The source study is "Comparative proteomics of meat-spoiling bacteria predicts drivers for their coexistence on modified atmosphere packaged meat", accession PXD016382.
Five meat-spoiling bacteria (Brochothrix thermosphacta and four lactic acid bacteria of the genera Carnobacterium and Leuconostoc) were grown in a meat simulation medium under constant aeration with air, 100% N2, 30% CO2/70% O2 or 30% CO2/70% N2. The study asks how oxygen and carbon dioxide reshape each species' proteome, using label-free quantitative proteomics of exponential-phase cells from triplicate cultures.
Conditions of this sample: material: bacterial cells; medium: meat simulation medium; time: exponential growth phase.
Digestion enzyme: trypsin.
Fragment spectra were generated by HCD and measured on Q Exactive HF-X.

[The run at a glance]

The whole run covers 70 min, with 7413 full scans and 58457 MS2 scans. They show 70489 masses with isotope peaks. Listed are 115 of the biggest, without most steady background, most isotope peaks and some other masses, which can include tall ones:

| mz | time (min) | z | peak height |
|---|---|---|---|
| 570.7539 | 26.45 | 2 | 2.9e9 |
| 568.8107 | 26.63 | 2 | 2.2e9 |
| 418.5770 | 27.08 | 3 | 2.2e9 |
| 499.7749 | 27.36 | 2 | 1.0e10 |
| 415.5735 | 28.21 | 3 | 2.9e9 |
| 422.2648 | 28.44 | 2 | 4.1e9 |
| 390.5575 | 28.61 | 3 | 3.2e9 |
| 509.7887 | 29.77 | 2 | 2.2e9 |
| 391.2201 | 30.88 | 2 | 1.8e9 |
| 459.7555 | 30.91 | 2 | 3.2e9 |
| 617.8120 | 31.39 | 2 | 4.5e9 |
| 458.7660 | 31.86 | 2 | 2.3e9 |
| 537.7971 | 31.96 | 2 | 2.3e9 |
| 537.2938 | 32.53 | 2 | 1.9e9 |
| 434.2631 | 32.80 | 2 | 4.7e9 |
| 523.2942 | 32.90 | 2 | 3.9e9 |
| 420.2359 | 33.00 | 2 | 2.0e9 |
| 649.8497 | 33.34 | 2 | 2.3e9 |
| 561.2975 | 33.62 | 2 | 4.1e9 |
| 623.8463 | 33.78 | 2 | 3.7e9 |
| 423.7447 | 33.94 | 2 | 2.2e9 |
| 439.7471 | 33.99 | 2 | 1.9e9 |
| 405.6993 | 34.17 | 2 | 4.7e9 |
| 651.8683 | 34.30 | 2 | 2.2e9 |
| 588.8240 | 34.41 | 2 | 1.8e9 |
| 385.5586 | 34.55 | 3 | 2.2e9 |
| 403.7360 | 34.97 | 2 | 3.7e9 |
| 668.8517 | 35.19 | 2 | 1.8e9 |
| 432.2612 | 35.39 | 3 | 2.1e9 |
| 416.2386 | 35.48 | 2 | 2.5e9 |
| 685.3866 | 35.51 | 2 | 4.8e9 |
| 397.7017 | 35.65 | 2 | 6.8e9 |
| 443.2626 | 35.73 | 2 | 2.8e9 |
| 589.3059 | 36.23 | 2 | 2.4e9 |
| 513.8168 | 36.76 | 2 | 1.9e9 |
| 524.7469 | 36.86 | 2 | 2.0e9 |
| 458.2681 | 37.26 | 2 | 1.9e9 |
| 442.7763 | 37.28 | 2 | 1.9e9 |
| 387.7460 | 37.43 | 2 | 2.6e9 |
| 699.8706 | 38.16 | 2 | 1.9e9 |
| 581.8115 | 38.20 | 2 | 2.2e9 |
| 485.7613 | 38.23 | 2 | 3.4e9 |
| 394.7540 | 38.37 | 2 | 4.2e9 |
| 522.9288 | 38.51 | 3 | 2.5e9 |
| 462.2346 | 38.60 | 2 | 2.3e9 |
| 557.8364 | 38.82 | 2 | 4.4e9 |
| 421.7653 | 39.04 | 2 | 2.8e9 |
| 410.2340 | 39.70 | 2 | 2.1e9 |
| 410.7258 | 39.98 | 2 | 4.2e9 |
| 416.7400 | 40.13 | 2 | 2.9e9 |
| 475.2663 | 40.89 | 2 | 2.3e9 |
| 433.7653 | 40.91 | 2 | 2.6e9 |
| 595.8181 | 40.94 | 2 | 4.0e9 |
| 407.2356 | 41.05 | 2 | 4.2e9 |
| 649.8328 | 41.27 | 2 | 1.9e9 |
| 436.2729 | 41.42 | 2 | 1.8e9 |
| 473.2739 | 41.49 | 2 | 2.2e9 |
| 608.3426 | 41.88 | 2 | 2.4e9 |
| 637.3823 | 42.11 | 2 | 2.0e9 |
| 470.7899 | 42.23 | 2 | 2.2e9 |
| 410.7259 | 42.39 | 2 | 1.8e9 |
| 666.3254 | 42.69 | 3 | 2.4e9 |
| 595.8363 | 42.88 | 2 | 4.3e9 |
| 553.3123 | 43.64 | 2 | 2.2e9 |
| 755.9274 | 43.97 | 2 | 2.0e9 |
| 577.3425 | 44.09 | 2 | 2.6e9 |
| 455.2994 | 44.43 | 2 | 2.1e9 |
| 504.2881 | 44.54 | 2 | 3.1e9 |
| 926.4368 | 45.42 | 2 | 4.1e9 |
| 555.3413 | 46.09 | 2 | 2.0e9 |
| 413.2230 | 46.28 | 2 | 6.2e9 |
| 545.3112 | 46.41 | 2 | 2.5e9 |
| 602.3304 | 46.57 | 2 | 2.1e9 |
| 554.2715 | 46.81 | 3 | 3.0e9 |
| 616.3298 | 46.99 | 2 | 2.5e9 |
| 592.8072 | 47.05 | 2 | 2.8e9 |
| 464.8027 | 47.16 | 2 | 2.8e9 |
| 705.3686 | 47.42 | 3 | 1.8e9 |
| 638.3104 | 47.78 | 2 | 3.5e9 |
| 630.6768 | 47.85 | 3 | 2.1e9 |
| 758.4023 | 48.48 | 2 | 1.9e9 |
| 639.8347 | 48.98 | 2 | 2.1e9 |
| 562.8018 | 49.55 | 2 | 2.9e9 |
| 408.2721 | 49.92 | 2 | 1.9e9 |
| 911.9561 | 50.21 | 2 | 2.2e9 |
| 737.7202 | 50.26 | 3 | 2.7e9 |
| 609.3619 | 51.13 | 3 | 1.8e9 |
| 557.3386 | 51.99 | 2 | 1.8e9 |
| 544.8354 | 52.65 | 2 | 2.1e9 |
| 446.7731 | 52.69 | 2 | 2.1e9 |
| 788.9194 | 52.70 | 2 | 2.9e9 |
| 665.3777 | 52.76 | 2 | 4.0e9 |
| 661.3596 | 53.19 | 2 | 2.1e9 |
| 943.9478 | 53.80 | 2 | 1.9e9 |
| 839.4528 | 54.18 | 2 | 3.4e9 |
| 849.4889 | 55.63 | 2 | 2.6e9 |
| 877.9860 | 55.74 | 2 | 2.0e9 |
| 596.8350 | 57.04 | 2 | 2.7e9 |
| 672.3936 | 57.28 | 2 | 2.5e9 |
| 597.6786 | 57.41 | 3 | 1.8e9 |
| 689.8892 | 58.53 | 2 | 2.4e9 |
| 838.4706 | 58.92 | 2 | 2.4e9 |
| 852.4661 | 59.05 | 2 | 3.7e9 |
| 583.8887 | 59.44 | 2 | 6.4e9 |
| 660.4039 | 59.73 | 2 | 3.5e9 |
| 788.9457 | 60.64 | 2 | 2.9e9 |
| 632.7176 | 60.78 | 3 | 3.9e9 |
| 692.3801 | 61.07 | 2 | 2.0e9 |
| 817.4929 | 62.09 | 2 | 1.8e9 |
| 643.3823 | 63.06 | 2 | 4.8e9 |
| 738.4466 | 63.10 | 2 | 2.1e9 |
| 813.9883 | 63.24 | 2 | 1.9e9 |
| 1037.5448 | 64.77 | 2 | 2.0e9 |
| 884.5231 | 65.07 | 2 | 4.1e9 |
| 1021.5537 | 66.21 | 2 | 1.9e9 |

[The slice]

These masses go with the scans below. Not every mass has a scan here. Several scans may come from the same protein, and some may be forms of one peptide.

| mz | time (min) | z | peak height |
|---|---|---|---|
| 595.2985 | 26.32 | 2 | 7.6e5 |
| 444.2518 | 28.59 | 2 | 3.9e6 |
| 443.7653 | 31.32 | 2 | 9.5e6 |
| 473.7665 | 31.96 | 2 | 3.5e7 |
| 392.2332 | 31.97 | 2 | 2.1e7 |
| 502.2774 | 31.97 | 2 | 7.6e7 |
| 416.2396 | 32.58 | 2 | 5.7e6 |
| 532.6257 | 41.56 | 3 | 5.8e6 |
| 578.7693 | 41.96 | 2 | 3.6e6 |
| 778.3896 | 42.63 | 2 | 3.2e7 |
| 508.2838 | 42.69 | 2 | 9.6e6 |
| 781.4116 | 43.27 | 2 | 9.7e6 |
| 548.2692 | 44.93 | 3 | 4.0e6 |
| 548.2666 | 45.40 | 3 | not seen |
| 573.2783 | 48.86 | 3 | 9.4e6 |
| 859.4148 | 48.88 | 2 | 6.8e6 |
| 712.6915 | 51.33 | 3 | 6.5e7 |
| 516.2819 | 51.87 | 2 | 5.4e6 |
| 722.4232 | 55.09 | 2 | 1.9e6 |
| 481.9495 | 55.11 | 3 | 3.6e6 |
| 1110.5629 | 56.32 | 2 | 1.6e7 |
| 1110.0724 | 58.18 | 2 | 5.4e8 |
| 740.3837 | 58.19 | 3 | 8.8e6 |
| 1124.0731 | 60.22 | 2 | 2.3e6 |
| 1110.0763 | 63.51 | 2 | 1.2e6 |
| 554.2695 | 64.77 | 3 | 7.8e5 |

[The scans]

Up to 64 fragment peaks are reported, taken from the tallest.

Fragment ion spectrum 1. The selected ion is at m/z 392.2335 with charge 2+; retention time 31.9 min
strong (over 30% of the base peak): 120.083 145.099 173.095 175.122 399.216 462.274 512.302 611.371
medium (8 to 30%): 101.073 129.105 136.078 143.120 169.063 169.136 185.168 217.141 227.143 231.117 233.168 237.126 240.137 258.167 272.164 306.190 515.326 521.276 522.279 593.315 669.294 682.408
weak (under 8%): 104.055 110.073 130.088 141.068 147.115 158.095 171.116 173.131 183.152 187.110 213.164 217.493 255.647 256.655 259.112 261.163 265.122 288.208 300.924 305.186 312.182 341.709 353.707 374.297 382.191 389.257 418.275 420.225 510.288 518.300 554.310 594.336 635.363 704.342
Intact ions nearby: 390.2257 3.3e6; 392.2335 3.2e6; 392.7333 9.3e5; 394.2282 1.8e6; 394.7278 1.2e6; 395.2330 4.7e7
Peak annotations:
- y1 +R, 175.122
- y2 +H, 312.182
- y3 +S, 399.216
- y4 +I, 512.302
- y4 2+, 256.655
- y5 +V, 611.371
- y5 2+, 306.190
- y6 +A, 682.408
- y6 2+, 341.709
- b2 +TA, 173.095
- b3 +V, 272.164
- y1-NH3, 158.095
- y3-NH3, 382.191
- a2, 145.099
- int AV-CO, 143.120
- int AV, 171.116
- int VI-CO, 185.168
- int VI, 213.164
- imm. H, 110.073
Best hit: TAVISHR
Posterior probability: 0.99

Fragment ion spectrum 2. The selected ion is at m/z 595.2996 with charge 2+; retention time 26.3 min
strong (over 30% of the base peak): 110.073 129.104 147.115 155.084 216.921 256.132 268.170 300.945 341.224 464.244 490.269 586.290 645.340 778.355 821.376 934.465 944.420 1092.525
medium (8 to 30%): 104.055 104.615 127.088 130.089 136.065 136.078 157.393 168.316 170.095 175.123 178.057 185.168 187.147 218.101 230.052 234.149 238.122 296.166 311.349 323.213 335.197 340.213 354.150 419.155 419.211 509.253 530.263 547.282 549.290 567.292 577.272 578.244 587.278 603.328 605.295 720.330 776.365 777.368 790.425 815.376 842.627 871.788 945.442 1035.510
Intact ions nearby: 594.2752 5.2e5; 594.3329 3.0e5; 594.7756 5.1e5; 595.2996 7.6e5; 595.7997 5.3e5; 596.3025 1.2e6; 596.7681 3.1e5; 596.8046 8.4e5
Peak annotations:
- y1 +K, 147.115
- y5, 490.269
- y6 +D, 605.295
- y7 +D, 720.330
- y8 +T, 821.376
- y9 +L, 934.465
- y10 +T, 1035.510
- y11 +G, 1092.525
- b2 +PG, 155.084
- b3 +T, 256.132
- y1-H2O, 129.104
- y1-NH3, 130.089
- y6-H2O, 587.278
- y10-H2O 2+, 509.253
- b3-H2O, 238.122
- b6-H2O, 567.292
- a2, 127.088
- precursor-H2O 2+, 586.290
Best hit: PGTLTDDGATNK
Posterior probability: 0.99

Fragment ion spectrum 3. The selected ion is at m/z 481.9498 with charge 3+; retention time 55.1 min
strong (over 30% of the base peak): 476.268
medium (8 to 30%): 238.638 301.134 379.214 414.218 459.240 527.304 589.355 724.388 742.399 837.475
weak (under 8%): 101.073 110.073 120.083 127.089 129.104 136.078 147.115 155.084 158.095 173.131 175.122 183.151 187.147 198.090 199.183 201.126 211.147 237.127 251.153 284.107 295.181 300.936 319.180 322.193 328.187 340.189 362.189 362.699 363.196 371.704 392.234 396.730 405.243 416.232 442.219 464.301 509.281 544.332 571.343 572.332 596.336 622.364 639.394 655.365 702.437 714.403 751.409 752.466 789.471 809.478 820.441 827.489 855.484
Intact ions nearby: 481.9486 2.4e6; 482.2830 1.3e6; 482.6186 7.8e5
Peak annotations:
- y1 +R, 175.122
- y2 +F, 322.193
- y3 +G, 379.214
- y4 +P, 476.268
- y4 2+, 238.638
- y5 +L, 589.355
- y5 2+, 295.181
- y6 +I, 702.437
- y7 +S, 789.471
- b2 +YH, 301.134
- b3 +I, 414.218
- b4 +I, 527.304
- b5 +Q, 655.365
- b5 2+, 328.187
- b6 +S, 742.399
- b6 2+, 371.704
- b7 +I, 855.484
- y1-NH3, 158.095
- y3-NH3, 362.189
- y4-NH3, 459.240
- y5-NH3, 572.332
- b5-H2O 2+, 319.180
- b6-H2O, 724.388
- b6-H2O 2+, 362.699
- b7-H2O, 837.475
- a6, 714.403
- a7, 827.489
- int PG-CO, 127.089
- int PG, 155.084
- int SI-CO, 173.131
- int LP-CO, 183.151
- int SI, 201.126
- int LP, 211.147
- int HI, 251.153
- imm. Q, 101.073
- imm. H, 110.073
- imm. F, 120.083
- imm. Y, 136.078
Best hit: YHIIQSILPGFR
Posterior probability: 0.99

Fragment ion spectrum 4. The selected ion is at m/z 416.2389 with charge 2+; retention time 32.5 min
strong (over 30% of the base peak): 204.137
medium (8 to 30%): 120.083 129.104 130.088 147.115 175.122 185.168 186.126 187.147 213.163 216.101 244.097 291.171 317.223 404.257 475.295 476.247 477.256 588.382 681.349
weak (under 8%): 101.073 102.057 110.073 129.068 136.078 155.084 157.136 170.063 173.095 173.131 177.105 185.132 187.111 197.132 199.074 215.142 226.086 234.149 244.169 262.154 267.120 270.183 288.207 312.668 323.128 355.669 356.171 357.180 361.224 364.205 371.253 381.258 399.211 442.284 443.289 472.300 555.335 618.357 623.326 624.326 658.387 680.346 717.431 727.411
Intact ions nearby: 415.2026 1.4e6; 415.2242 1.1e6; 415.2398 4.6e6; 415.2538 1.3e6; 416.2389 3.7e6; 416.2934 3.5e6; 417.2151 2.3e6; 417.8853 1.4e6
Peak annotations:
- y1 +K, 147.115
- y2 +S, 234.149
- y3 +G, 291.171
- y4 +I, 404.257
- y5 +A, 475.295
- y6 +L, 588.382
- y7 +E, 717.431
- b2 +NE, 244.097
- b3 +L, 357.180
- y1-H2O, 129.104
- y1-NH3, 130.088
- b2-H2O, 226.086
- a2, 216.101
- imm. E, 102.057
Best hit: NELAIGSK
Posterior probability: 0.99

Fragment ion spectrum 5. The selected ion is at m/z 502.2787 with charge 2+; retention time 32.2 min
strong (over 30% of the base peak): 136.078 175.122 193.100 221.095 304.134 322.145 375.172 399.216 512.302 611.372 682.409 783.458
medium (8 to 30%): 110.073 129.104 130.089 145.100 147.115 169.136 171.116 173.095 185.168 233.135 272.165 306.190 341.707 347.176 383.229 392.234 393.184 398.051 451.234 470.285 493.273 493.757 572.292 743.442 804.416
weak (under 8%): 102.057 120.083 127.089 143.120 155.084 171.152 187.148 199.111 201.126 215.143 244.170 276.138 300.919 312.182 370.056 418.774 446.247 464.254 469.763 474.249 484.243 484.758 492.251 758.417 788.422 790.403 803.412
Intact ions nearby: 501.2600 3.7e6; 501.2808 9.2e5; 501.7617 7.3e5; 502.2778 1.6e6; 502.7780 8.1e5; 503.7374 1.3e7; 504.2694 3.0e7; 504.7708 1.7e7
Compared with scan 1, the neutral mass is about 220.09 Da heavier. The two peak together, so the shorter may have broken off the longer in the ion source. Shared peaks include that scan's y1, y2, y3, y4, y5, y5 2+, y6 and y6 2+. Moved by the same mass: scan 1's b2 to 393.184 (b4 here), b3 to 492.251 (b5 here).
Peak annotations:
- y1 +R, 175.122
- y2 +H, 312.182
- y3 +S, 399.216
- y4 +I, 512.302
- y5 +V, 611.372
- y5 2+, 306.190
- y6 +A, 682.409
- y6 2+, 341.707
- y7 +T, 783.458
- y7 2+, 392.234
- b2 +GY, 221.095
- b3 +T, 322.145
- b4 +A, 393.184
- b5 +V, 492.251
- y7-H2O 2+, 383.229
- b3-H2O, 304.134
- b4-H2O, 375.172
- a2, 193.100
- a5, 464.254
- precursor-H2O 2+, 493.273
- int AV-CO, 143.120
- int TA-CO, 145.100
- int TA-H2O, 155.084
- int AV, 171.116
- int TA, 173.095
- int IS, 201.126
- int TAV, 272.165
- imm. H, 110.073
- imm. Y, 136.078
Best hit: GYTAVISHR
Posterior probability: 0.99

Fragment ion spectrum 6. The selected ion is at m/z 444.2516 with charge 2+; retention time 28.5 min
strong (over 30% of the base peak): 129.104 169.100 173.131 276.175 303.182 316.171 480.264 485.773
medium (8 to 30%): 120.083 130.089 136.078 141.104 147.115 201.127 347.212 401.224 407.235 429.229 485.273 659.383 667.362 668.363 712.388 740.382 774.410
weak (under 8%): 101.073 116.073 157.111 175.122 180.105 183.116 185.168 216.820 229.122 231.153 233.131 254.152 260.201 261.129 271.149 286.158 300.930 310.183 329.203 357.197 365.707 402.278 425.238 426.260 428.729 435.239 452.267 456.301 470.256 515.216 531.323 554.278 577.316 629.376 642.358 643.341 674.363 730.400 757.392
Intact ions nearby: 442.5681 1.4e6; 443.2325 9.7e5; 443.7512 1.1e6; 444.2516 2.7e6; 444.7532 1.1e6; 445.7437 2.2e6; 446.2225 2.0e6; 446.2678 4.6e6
Peak annotations:
- y1 +K, 147.115
- y2 +I, 260.201
- y4 +AA, 402.278
- y5 +E, 531.323
- y6 +Q, 659.383
- y7 +D, 774.410
- b2 +ID, 229.122
- y1-H2O, 129.104
- y1-NH3, 130.089
- y6-NH3, 642.358
- y7-NH3, 757.392
- a2, 201.127
- imm. Q, 101.073
Best hit: IDQEAAIK
Posterior probability: 0.90

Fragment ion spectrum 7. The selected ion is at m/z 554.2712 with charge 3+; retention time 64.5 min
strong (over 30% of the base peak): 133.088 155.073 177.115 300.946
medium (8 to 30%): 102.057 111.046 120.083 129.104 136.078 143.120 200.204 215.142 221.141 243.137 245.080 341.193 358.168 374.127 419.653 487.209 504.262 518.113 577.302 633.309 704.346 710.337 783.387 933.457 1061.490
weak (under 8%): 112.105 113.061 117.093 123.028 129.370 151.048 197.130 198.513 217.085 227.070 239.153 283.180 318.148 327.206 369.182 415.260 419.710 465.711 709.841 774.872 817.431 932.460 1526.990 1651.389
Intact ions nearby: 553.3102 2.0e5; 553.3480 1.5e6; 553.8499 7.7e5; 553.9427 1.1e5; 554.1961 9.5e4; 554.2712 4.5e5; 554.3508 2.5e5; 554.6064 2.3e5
Peak annotations:
- y3 +HGK, 341.193
- y4 +Y, 504.262
- y5 +E, 633.309
- y6 +A, 704.346
- y7 +L, 817.431
- y8 +D, 932.460
- y9 +E, 1061.490
- y12 2+ +DEL, 709.841
- b2 +IE, 243.137
- b3 +D, 358.168
- b4 +E, 487.209
- y1-H2O, 129.104
- a2, 215.142
- int EDE, 374.127
- imm. E, 102.057
- imm. Y, 136.078
- y12 2+ isotope, 710.337
- y8 isotope, 933.457
Best hit: IEDELEDLAEYHGK
Posterior probability: 0.99

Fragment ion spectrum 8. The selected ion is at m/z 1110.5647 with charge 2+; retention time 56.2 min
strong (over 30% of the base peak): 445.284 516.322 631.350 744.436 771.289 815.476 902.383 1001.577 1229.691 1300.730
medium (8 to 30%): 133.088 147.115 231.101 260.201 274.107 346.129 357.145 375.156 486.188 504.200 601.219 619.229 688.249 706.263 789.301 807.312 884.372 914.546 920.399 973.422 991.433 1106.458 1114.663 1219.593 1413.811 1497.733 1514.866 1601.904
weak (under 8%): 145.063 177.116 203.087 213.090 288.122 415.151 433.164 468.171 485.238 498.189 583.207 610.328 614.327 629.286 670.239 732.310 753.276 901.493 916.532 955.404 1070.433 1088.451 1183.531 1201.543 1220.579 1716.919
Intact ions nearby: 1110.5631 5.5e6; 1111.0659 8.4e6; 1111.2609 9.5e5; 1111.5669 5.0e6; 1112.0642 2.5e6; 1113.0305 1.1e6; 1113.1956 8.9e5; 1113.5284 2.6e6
Peak annotations:
- y1 +K, 147.115
- y2 +I, 260.201
- y4 +GQ, 445.284
- y5 +A, 516.322
- y6 +N(+0.98), 631.350
- y7 +L, 744.436
- y8 +A, 815.476
- y9 +V, 914.546
- y10 +S, 1001.577
- y11 +I, 1114.663
- y12 +D, 1229.691
- y13 +A, 1300.730
- y14 +I, 1413.811
- y15 +T, 1514.866
- y16 +S, 1601.904
- y17 +D, 1716.919
- b2 +SG, 145.063
- b3 +E, 274.107
- b4 +T, 375.156
- b5 +E, 504.200
- b6 +D, 619.229
- b7 +S, 706.263
- b8 +T, 807.312
- b9 +I, 920.399
- b10 +A, 991.433
- b11 +D, 1106.458
- y6-NH3, 614.327
- b4-H2O, 357.145
- b5-H2O, 486.188
- b6-H2O, 601.219
- b7-H2O, 688.249
- b8-H2O, 789.301
- b9-H2O, 902.383
- b10-H2O, 973.422
- b11-H2O, 1088.451
- b12-H2O, 1201.543
- int ET-H2O, 213.090
- int ET, 231.101
- int GET, 288.122
- int TED, 346.129
- int TEDS, 433.164
Best hit: SGETEDSTIADISVALN(+0.98)AGQIK
Posterior probability: 0.99

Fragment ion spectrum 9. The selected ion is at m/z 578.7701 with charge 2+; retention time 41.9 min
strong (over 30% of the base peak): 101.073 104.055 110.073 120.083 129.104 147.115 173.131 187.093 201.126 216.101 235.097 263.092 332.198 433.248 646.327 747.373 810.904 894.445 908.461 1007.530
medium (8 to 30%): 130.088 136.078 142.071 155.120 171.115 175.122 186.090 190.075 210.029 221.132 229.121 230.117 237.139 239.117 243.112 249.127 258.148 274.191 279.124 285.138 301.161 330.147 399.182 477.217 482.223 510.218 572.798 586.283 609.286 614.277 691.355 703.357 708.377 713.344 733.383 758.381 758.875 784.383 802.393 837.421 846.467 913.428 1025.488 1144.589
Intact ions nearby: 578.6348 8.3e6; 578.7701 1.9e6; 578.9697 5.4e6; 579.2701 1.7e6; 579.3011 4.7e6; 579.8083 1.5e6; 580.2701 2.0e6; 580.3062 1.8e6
Peak annotations:
- y1 +R, 175.122
- y2 +V, 274.191
- y5 +NEE, 646.327
- y6 +T, 747.373
- y7 +F, 894.445
- y8 +M, 1025.488
- b2 +MM, 263.092
- a2, 235.097
- imm. M, 104.055
- imm. F, 120.083
Best hit: MMFTNEEVR
Posterior probability: 0.99

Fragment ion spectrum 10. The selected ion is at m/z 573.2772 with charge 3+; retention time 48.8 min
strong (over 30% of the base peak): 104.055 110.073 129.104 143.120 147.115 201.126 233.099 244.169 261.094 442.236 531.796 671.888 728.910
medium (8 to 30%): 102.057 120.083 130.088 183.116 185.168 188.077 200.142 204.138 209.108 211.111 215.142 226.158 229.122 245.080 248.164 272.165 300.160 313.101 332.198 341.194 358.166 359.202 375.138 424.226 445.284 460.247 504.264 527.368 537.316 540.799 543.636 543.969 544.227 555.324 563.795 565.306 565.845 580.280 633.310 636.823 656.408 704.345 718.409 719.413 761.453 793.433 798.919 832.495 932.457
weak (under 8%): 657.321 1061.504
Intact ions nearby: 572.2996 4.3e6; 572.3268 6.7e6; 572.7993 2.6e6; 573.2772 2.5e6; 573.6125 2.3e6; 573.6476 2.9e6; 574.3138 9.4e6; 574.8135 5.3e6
Compared with scan 7, this peptide measures about 57.02 Da heavier. Recurring here: scan 7's y3, y4, y5, y6, y8 and y9. Shifted by that mass: scan 7's b2 to 300.160, b4 to 544.227.
Peak annotations:
- y1 +K, 147.115
- y2 +G, 204.138
- y3 +H, 341.194
- y4 +Y, 504.264
- y5 +E, 633.310
- y6 +A, 704.345
- y8 +DL, 932.457
- y9 +E, 1061.504
- b2 +(+57.02)-IE, 300.160
- b4 +DE, 544.227
- b5 +L, 657.321
- y1-H2O, 129.104
- y1-NH3, 130.088
- a1, 143.120
- a2, 272.165
- int DEL, 358.166
- imm. E, 102.057
- imm. H, 110.073
Best hit: (+57.02)-IEDELEDLAEYHGK
Posterior probability: 0.75

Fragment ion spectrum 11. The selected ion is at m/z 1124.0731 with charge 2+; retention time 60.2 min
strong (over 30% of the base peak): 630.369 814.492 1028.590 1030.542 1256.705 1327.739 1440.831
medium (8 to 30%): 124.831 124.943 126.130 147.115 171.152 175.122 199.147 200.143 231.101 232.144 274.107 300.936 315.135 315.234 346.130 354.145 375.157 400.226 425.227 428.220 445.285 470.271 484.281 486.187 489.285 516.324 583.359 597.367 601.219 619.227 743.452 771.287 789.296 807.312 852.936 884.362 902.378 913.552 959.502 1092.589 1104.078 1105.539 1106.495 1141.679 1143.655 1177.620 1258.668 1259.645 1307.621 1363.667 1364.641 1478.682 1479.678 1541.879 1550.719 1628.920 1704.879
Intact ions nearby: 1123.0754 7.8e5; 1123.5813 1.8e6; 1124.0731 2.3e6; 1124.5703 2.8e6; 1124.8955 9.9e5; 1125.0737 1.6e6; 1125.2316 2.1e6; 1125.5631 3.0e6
Against scan 8, this peptide measures about 27.02 Da heavier. Shared peaks include that scan's b3, b4, b6, b8, y1, y4 and y5. Moved by the same mass: that scan's y10 to 1028.590, y11 to 1141.679, y12 to 1256.705, y13 to 1327.739, y14 to 1440.831.
Peak annotations:
- y1 +K, 147.115
- y4 +GQI, 445.285
- y5 +A, 516.324
- y6 +N, 630.369
- y7 +L, 743.452
- y8 +A, 814.492
- y10 +S(+27.99)V, 1028.590
- y11 +I, 1141.679
- y12 +D, 1256.705
- y13 +A, 1327.739
- y14 +I, 1440.831
- y15 +T, 1541.879
- y16 +S, 1628.920
- b3 +SGE, 274.107
- b4 +T, 375.157
- b6 +ED, 619.227
- b8 +ST, 807.312
- b5-H2O, 486.187
- b6-H2O, 601.219
- b8-H2O, 789.296
- int ET, 231.101
- int TED, 346.130
Best hit: SGETEDSTIADIS(+27.99)VALNAGQIK
Posterior probability: 0.90

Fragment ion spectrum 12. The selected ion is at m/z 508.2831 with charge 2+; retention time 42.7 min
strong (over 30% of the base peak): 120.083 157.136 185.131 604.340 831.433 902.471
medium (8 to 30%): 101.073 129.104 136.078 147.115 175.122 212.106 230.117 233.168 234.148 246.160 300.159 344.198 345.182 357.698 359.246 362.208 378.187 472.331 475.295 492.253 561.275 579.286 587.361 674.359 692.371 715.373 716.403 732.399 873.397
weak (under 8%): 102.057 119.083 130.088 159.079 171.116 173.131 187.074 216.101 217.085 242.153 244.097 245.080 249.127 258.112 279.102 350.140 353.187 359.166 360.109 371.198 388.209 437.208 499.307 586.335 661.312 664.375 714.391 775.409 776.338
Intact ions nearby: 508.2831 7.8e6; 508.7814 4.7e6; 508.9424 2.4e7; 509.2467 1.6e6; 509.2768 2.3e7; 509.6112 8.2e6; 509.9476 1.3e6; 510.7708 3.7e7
Peak annotations:
- y1 +R, 175.122
- y2 +A, 246.160
- y3 +L, 359.246
- y4 +I, 472.331
- y5 +D, 587.361
- y6 +E, 716.403
- y7 +D, 831.433
- y8 +A, 902.471
- b2 +LA, 185.131
- b3 +D, 300.159
- a2, 157.136
- int DED, 360.109
- imm. E, 102.057
Best hit: LADEDILAR
Posterior probability: 0.99
Probably co-isolated: KFTDSLTQEIQSK, charge 3, m/z 508.94; its peaks: y1 147.115, y2 234.148, y3 362.208, y4 475.295, b4 492.253, b5 579.286, y5 604.340, b6 692.371, y6 732.399

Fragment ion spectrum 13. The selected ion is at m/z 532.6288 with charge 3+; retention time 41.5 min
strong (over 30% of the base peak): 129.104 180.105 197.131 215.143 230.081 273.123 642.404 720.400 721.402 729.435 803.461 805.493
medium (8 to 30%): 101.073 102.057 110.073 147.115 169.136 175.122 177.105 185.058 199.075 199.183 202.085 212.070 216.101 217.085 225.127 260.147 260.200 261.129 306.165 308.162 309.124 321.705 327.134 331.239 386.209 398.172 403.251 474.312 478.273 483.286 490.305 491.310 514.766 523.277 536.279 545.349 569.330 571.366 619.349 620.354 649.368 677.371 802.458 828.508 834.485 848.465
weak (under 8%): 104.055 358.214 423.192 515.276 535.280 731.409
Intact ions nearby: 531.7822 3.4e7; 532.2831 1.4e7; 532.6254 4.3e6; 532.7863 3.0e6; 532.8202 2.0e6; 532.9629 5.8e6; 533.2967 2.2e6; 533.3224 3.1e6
Peak annotations:
- y1 +R, 175.122
- y4 +SIV, 474.312
- y5 +A, 545.349
- y6 +P, 642.404
- y6 2+, 321.705
- y7 +S, 729.435
- y8 +V, 828.508
- y9 2+ +H, 483.286
- y11 2+ +AT, 569.330
- y13 2+ +SE, 677.371
- b2-H2O, 225.127
- a1, 102.057
- a2, 215.143
- imm. H, 110.073
Best hit: ELSEATHVSPASIVR
Posterior probability: 0.99

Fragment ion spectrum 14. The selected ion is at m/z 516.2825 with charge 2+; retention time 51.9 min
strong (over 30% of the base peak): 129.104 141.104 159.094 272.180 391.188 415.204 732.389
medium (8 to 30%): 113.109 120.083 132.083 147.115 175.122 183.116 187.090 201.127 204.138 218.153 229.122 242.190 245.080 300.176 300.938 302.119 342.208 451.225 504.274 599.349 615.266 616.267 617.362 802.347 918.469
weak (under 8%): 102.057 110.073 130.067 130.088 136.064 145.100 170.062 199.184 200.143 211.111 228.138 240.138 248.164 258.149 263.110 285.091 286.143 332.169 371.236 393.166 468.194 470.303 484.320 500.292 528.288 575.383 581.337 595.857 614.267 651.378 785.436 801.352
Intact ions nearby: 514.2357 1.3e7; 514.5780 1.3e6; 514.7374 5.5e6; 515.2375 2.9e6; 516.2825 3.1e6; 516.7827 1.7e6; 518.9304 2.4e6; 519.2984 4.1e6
Peak annotations:
- y3 +KED, 391.188
- y4 +I, 504.274
- y5 +I, 617.362
- y6 +D, 732.389
- y7 +W, 918.469
- b2 +IW, 300.176
- b3 +D, 415.204
- b4 +I, 528.288
- y2-H2O, 245.080
- y5-H2O, 599.349
- y7-NH3 2+, 451.225
- a2, 272.180
- a4, 500.292
- int DII, 342.208
- int IKE, 371.236
- int DIIK, 470.303
- int IIKE, 484.320
- imm. E, 102.057
- imm. W, 159.094
Best hit: IWDIIKED
Posterior probability: 0.99

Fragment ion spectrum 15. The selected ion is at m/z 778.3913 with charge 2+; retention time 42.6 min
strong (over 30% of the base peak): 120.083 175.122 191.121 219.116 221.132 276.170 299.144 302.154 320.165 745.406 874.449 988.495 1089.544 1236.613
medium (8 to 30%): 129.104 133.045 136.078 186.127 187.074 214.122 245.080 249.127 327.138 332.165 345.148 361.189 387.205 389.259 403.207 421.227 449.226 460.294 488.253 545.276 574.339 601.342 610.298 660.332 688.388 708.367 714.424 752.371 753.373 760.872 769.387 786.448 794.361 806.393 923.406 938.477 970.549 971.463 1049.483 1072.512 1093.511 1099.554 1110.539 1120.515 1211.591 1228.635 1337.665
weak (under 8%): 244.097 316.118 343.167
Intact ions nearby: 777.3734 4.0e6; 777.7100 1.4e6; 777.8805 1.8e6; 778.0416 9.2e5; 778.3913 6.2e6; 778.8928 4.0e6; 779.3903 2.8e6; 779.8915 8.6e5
Peak annotations:
- y1 +R, 175.122
- y2 +T, 276.170
- y3 +I, 389.259
- y4 +A, 460.294
- y5 +N, 574.339
- y6 +N, 688.388
- y7 +G, 745.406
- y8 +E, 874.449
- y9 +N, 988.495
- y10 +T, 1089.544
- y10 2+, 545.276
- y11 +F, 1236.613
- y12 +T, 1337.665
- b2 +FA, 219.116
- b3 +T, 320.165
- y9-NH3, 971.463
- y10-NH3, 1072.512
- y11-NH3 2+, 610.298
- y12-H2O 2+, 660.332
- b3-H2O, 302.154
- b4-H2O, 449.226
- a2, 191.121
- precursor-H2O 2+, 769.387
- int EG, 187.074
- int TF-CO, 221.132
- int NE, 244.097
- int TF, 249.127
- int TNE, 345.148
- imm. F, 120.083
Best hit: FATFTNEGNNAITR
Posterior probability: 0.99
Probably co-isolated: YYEEQQLITPDR, charge 2, m/z 777.89; its peaks: b2 327.138, y3 387.205, y4 488.253, y5 601.342, y6 714.424, y8 970.549, y10 1228.635

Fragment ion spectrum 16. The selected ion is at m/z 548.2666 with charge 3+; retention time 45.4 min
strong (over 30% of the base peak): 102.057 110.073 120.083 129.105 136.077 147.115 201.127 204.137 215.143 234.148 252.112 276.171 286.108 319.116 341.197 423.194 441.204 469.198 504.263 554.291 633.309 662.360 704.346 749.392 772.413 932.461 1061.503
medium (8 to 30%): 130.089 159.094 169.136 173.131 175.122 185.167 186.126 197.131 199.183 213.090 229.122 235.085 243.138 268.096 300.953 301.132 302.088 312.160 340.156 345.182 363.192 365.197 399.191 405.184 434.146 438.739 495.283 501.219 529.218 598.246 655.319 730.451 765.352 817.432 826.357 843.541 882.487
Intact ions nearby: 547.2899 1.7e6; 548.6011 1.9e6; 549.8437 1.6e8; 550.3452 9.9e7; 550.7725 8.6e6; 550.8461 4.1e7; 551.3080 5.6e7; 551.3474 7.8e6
Compared with scan 7, the neutral mass is about 18.01 Da lighter. The peaks in common include scan 7's b2, y3, y4, y5, y6, y7, y8 and y9. Moved by the same mass: that scan's b3 to 340.156, b4 to 469.198.
Peak annotations:
- y1 +K, 147.115
- y2 +G, 204.137
- y3 +H, 341.197
- y4 +Y, 504.263
- y5 +E, 633.309
- y6 +A, 704.346
- y7 +L, 817.432
- y8 +D, 932.461
- y9 +E, 1061.503
- y13 2+, 765.352
- b2 +IE, 243.138
- b3 +D(-18.01), 340.156
- b4 +E, 469.198
- b7 +LED, 826.357
- y1-H2O, 129.105
- y1-NH3, 130.089
- y2-H2O, 186.126
- a2, 215.143
- a3, 312.160
- a4, 441.204
- int AEYH, 501.219
- imm. E, 102.057
- imm. H, 110.073
- imm. Y, 136.077
Best hit: IED(-18.01)ELEDLAEYHGK
Posterior probability: 0.80
Also possible: IEDE(-18.01)LEDLAEYHGK (confidence 0.10)
The site of the modification is ambiguous.

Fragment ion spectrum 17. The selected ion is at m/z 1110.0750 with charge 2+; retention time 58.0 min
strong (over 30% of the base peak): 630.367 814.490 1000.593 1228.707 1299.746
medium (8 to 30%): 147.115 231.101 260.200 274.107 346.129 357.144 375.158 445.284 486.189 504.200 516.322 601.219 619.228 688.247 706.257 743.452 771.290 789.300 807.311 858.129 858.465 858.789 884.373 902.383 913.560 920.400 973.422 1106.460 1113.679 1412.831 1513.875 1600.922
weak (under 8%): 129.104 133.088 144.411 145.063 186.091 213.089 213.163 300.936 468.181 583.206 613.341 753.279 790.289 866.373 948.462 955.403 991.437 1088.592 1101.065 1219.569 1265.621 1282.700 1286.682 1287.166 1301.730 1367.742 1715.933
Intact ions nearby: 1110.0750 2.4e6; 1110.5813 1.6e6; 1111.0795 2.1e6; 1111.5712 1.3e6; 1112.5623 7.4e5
Compared with scan 8, this peptide measures about 0.98 Da lighter. Recurring here: scan 8's b8, b9, b10, b11, y1, y2, y4 and y5. Shifted by that mass: scan 8's y6 to 630.367, y7 to 743.452, y8 to 814.490, y9 to 913.560, y10 to 1000.593.
Peak annotations:
- y1 +K, 147.115
- y2 +I, 260.200
- y4 +GQ, 445.284
- y5 +A, 516.322
- y6 +N, 630.367
- y7 +L, 743.452
- y8 +A, 814.490
- y9 +V, 913.560
- y10 +S, 1000.593
- y11 +I, 1113.679
- y12 +D, 1228.707
- y13 +A, 1299.746
- y14 +I, 1412.831
- y15 +T, 1513.875
- y16 +S, 1600.922
- y17 +D, 1715.933
- b2 +SG, 145.063
- b3 +E, 274.107
- b4 +T, 375.158
- b5 +E, 504.200
- b6 +D, 619.228
- b7 +S, 706.257
- b8 +T, 807.311
- b9 +I, 920.400
- b10 +A, 991.437
- b11 +D, 1106.460
- y1-H2O, 129.104
- y6-NH3, 613.341
- b4-H2O, 357.144
- b5-H2O, 486.189
- b6-H2O, 601.219
- b7-H2O, 688.247
- b8-H2O, 789.300
- b9-H2O, 902.383
- b10-H2O, 973.422
- precursor-H2O 2+, 1101.065
- int NA, 186.091
- int ET-H2O, 213.089
- int ET, 231.101
- int TED, 346.129
Best hit: SGETEDSTIADISVALNAGQIK
Posterior probability: 0.99

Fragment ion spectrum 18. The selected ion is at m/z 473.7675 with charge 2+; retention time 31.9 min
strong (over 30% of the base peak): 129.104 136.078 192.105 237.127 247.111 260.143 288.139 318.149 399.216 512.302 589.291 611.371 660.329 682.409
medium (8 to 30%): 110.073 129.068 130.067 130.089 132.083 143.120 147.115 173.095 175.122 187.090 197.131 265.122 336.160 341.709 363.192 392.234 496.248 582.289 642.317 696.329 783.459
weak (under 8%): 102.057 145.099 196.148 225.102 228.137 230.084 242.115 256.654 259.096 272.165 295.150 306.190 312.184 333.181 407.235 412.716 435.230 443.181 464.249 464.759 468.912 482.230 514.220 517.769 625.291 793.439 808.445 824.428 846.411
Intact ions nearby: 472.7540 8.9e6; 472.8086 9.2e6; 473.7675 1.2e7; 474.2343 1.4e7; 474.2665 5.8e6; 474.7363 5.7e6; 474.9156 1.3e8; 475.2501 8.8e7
Compared with scan 5, this peptide measures about 57.02 Da lighter. The two peak together, so the shorter may have broken off the longer in the ion source. Shared peaks include scan 5's y3, y4, y5, y5 2+, y6, y6 2+, y7 and y7 2+. Shifted by that mass: scan 5's b3 to 265.122 (b2 here), b4 to 336.160 (b3 here), b5 to 435.230 (b4 here).
Peak annotations:
- y1 +R, 175.122
- y2 +H, 312.184
- y3 +S, 399.216
- y4 +I, 512.302
- y4 2+, 256.654
- y5 +V, 611.371
- y5 2+, 306.190
- y6 +A, 682.409
- y6 2+, 341.709
- y7 +T, 783.459
- y7 2+, 392.234
- b2 +YT, 265.122
- b3 +A, 336.160
- b4 +V, 435.230
- b2-H2O, 247.111
- b3-H2O, 318.149
- a2, 237.127
- a4, 407.235
- precursor-H2O 2+, 464.759
- int TA-CO, 145.099
- int TA, 173.095
- int SH, 225.102
- int TAV, 272.165
- imm. H, 110.073
- imm. Y, 136.078
Best hit: YTAVISHR
Posterior probability: 0.99

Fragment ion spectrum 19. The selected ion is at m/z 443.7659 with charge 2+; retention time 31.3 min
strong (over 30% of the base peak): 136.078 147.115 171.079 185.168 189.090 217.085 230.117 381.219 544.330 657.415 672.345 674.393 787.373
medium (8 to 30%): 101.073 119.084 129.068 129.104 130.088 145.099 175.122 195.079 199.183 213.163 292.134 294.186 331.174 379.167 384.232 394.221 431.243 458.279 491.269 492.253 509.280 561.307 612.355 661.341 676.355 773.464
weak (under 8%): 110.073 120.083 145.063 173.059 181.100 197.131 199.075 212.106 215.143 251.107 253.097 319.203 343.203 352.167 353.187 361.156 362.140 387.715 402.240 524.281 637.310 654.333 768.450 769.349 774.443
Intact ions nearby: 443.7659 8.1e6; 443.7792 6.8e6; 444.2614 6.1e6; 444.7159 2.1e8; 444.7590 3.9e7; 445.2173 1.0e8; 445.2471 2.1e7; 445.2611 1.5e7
Peak annotations:
- y1 +R, 175.122
- y4 +NAA, 431.243
- y5 +I, 544.330
- y6 +I, 657.415
- b2 +TQ, 230.117
- b3 +I, 343.203
- y7-NH3, 768.450
- b2-H2O, 212.106
- imm. Q, 101.073
Best hit: TQIINAAR
Posterior probability: 0.90

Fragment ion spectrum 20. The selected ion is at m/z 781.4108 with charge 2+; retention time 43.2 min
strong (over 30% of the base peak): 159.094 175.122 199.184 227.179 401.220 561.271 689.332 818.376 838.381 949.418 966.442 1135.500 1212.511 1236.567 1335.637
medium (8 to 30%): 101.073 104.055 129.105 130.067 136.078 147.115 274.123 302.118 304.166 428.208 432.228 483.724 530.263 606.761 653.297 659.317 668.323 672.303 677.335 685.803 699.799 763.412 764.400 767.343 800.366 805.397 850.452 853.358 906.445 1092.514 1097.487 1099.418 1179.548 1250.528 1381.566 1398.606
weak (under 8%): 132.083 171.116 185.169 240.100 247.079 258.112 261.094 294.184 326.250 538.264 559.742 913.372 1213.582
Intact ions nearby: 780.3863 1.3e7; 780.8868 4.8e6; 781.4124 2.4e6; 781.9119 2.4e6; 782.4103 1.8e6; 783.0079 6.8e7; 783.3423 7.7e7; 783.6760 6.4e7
Peak annotations:
- y1 +R, 175.122
- y2 +E, 304.166
- y3 +P, 401.220
- y4 +E, 530.263
- y5 +F, 677.335
- y6 +Q, 805.397
- y7 +T, 906.445
- y9 +GE, 1092.514
- y10 +S, 1179.548
- y11 +G, 1236.567
- y12 +V, 1335.637
- y12 2+, 668.323
- b2 +II, 227.179
- b3 +V, 326.250
- a2, 199.184
- imm. Q, 101.073
Best hit: IIVGSGETQFEPER
Posterior probability: 0.99

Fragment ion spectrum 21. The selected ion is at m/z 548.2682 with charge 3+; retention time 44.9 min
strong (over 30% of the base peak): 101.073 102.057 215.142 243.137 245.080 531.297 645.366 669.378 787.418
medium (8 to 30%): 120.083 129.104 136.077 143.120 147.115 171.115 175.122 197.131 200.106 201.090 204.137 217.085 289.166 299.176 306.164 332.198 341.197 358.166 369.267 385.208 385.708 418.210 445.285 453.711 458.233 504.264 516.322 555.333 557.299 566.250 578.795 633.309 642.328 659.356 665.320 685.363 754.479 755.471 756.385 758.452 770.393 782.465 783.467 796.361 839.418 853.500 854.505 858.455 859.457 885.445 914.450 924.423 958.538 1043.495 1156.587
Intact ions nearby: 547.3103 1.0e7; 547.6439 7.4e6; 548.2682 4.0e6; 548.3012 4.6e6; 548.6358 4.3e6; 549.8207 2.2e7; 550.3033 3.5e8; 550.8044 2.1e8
Compared with scan 7, the neutral mass is about 18.01 Da lighter. Recurring here: that scan's b2, b3, y3, y4 and y5. Shifted by that mass: that scan's y8 to 914.450, y9 to 1043.495.
Peak annotations:
- y1 +K, 147.115
- y2 +G, 204.137
- y3 +H, 341.197
- y4 +Y, 504.264
- y5 +E, 633.309
- y8 +D(-18.01)LA, 914.450
- y9 +E, 1043.495
- y10 +L, 1156.587
- y10 2+, 578.795
- b2 +IE, 243.137
- b3 +D, 358.166
- y1-H2O, 129.104
- a2, 215.142
- imm. E, 102.057
- imm. Y, 136.077
Best hit: IEDELED(-18.01)LAEYHGK
Posterior probability: 0.80

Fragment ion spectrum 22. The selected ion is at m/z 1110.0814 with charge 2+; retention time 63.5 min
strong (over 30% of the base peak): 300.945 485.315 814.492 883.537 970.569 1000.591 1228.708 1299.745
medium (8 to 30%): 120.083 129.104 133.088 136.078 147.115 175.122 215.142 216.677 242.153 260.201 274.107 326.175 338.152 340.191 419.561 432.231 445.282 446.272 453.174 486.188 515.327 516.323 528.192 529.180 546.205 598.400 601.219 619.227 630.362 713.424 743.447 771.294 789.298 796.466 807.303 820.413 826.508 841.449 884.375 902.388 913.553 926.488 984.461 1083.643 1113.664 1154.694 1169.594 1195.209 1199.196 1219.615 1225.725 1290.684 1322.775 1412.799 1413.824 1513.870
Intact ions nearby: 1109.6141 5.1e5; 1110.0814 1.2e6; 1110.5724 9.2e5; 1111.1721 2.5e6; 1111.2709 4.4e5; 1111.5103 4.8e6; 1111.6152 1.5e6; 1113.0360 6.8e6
The same precursor as scan 17, but 5 min later. Shared peaks include scan 17's y7, y8, y9, y10, y11, y12, y13 and y15.
Peak annotations:
- y1 +K, 147.115
- y2 +I, 260.201
- y4 +GQ, 445.282
- y5 +A, 516.323
- y6 +N, 630.362
- y7 +L, 743.447
- y8 +A, 814.492
- y9 +V, 913.553
- y10 +S, 1000.591
- y11 +I, 1113.664
- y12 +D, 1228.708
- y13 +A, 1299.745
- y14 +I, 1412.799
- y15 +T, 1513.870
- b3 +SGE, 274.107
- b6 +TED, 619.227
- b8 +ST, 807.303
- y1-H2O, 129.104
- b5-H2O, 486.188
- b6-H2O, 601.219
- b8-H2O, 789.298
- b9-H2O, 902.388
Best hit: SGETEDSTIADISVALNAGQIK
Posterior probability: 0.90

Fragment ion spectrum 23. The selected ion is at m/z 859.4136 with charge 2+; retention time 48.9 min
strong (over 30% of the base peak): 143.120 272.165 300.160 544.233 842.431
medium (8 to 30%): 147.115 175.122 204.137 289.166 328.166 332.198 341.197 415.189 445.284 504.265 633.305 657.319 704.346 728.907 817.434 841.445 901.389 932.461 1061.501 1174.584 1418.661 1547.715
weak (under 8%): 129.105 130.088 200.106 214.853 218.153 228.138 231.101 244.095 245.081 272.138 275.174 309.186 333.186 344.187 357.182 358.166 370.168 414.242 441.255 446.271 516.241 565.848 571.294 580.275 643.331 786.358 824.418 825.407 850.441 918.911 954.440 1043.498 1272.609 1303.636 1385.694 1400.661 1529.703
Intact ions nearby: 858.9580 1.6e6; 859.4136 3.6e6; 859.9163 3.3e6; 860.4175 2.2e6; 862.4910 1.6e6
Relative to scan 7, the neutral mass is about 57.02 Da heavier. Recurring here: that scan's y3, y4, y5, y6, y7, y8 and y9. Shifted by that mass: that scan's b2 to 300.160, b3 to 415.189, b4 to 544.233.
Peak annotations:
- y1 +K, 147.115
- y2 +G, 204.137
- y3 +H, 341.197
- y4 +Y, 504.265
- y5 +E, 633.305
- y6 +A, 704.346
- y7 +L, 817.434
- y8 +D, 932.461
- y9 +E, 1061.501
- y10 +L, 1174.584
- y11 +E, 1303.636
- y12 +D, 1418.661
- y13 +E, 1547.715
- b2 +(+57.02)-IE, 300.160
- b3 +D, 415.189
- b4 +E, 544.233
- b5 +L, 657.319
- b6 +E, 786.358
- b7 +D, 901.389
- y1-H2O, 129.105
- y1-NH3, 130.088
- y9-H2O, 1043.498
- y12-H2O, 1400.661
- y13-H2O, 1529.703
- a1, 143.120
- a2, 272.165
- a4, 516.241
- int ED, 245.081
- int DEL, 358.166
Best hit: (+57.02)-IEDELEDLAEYHGK
Posterior probability: 0.85

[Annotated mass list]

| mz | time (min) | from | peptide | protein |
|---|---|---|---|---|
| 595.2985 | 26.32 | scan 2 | PGTLTDDGATNK | NAD(P)-dependent oxidoreductase (A0A1D2K1K0) |
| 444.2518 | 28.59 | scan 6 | IDQEAAIK | NAD(P)-dependent oxidoreductase (A0A1D2K1K0) |
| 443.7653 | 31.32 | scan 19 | TQIINAAR | Putative transcriptional regulator (TetR/AcrR family) (A0A1D2L5Z2) |
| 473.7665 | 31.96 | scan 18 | YTAVISHR | eno |
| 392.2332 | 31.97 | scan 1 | TAVISHR | eno |
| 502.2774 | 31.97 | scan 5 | GYTAVISHR | eno |
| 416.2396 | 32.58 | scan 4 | NELAIGSK | Putative transcriptional regulator (TetR/AcrR family) (A0A1D2L5Z2) |
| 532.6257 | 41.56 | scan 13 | ELSEATHVSPASIVR | Putative HTH-type transcriptional regulator (A0A2X0Q182) |
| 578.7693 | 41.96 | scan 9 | MMFTNEEVR | Putative HTH-type transcriptional regulator (A0A2X0Q182) |
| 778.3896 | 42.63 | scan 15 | FATFTNEGNNAITR | NAD(P)-dependent oxidoreductase (A0A1D2K1K0) |
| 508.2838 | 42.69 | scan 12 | LADEDILAR | Putative transcriptional regulator (TetR/AcrR family) (A0A1D2L5Z2) |
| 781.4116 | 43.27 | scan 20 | IIVGSGETQFEPER | Putative transcriptional regulator (TetR/AcrR family) (A0A1D2L5Z2) |
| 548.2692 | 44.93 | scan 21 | IEDELED(-18.01)LAEYHGK (uncertain) | eno, if the peptide is right |
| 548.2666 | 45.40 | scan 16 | IED(-18.01)ELEDLAEYHGK (site uncertain) | eno |
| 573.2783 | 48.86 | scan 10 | (+57.02)-IEDELEDLAEYHGK (uncertain) | eno, if the peptide is right |
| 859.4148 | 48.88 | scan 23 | (+57.02)-IEDELEDLAEYHGK | eno |
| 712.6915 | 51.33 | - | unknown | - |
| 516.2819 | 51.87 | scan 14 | IWDIIKED | Putative HTH-type transcriptional regulator AnsR (A0A1D2KSM2) |
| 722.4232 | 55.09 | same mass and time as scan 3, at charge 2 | YHIIQSILPGFR | Putative transcriptional regulator (TetR/AcrR family) (A0A1D2L5Z2) |
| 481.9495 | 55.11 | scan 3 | YHIIQSILPGFR | Putative transcriptional regulator (TetR/AcrR family) (A0A1D2L5Z2) |
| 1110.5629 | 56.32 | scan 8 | SGETEDSTIADISVALN(+0.98)AGQIK | eno |
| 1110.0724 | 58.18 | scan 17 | SGETEDSTIADISVALNAGQIK | eno |
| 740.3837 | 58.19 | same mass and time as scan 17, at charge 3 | SGETEDSTIADISVALNAGQIK | eno |
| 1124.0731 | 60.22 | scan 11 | SGETEDSTIADIS(+27.99)VALNAGQIK | eno |
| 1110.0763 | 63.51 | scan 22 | SGETEDSTIADISVALNAGQIK | eno |
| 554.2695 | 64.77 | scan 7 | IEDELEDLAEYHGK | eno |

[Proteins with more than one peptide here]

- Scans 1, 5, 7, 8, 11, 16, 17, 18, 22 and 23: 5 peptides of Enolase (eno, A0A1D2K5L8). These scans cover residues 361-391 and 410-423 of its 431 residues. Scans 10 and 21 may belong here too.
- Scans 2, 6 and 15: 3 peptides of NAD(P)-dependent oxidoreductase (BTBSAS_160032, A0A1D2K1K0). These scans cover residues 85-92 and 149-174 of its 211 residues.
- Scans 3, 4, 12, 19 and 20: 5 peptides of Putative transcriptional regulator (TetR/AcrR family) (BTBSAS_140046, A0A1D2L5Z2). These scans cover residues 6-13, 67-83, 160-173 and 256-267 of its 294 residues.
- Scans 9 and 13: 2 peptides of Putative HTH-type transcriptional regulator (BTBSAS_160007, A0A2X0Q182). These scans cover residues 1-9 and 36-50 of its 244 residues.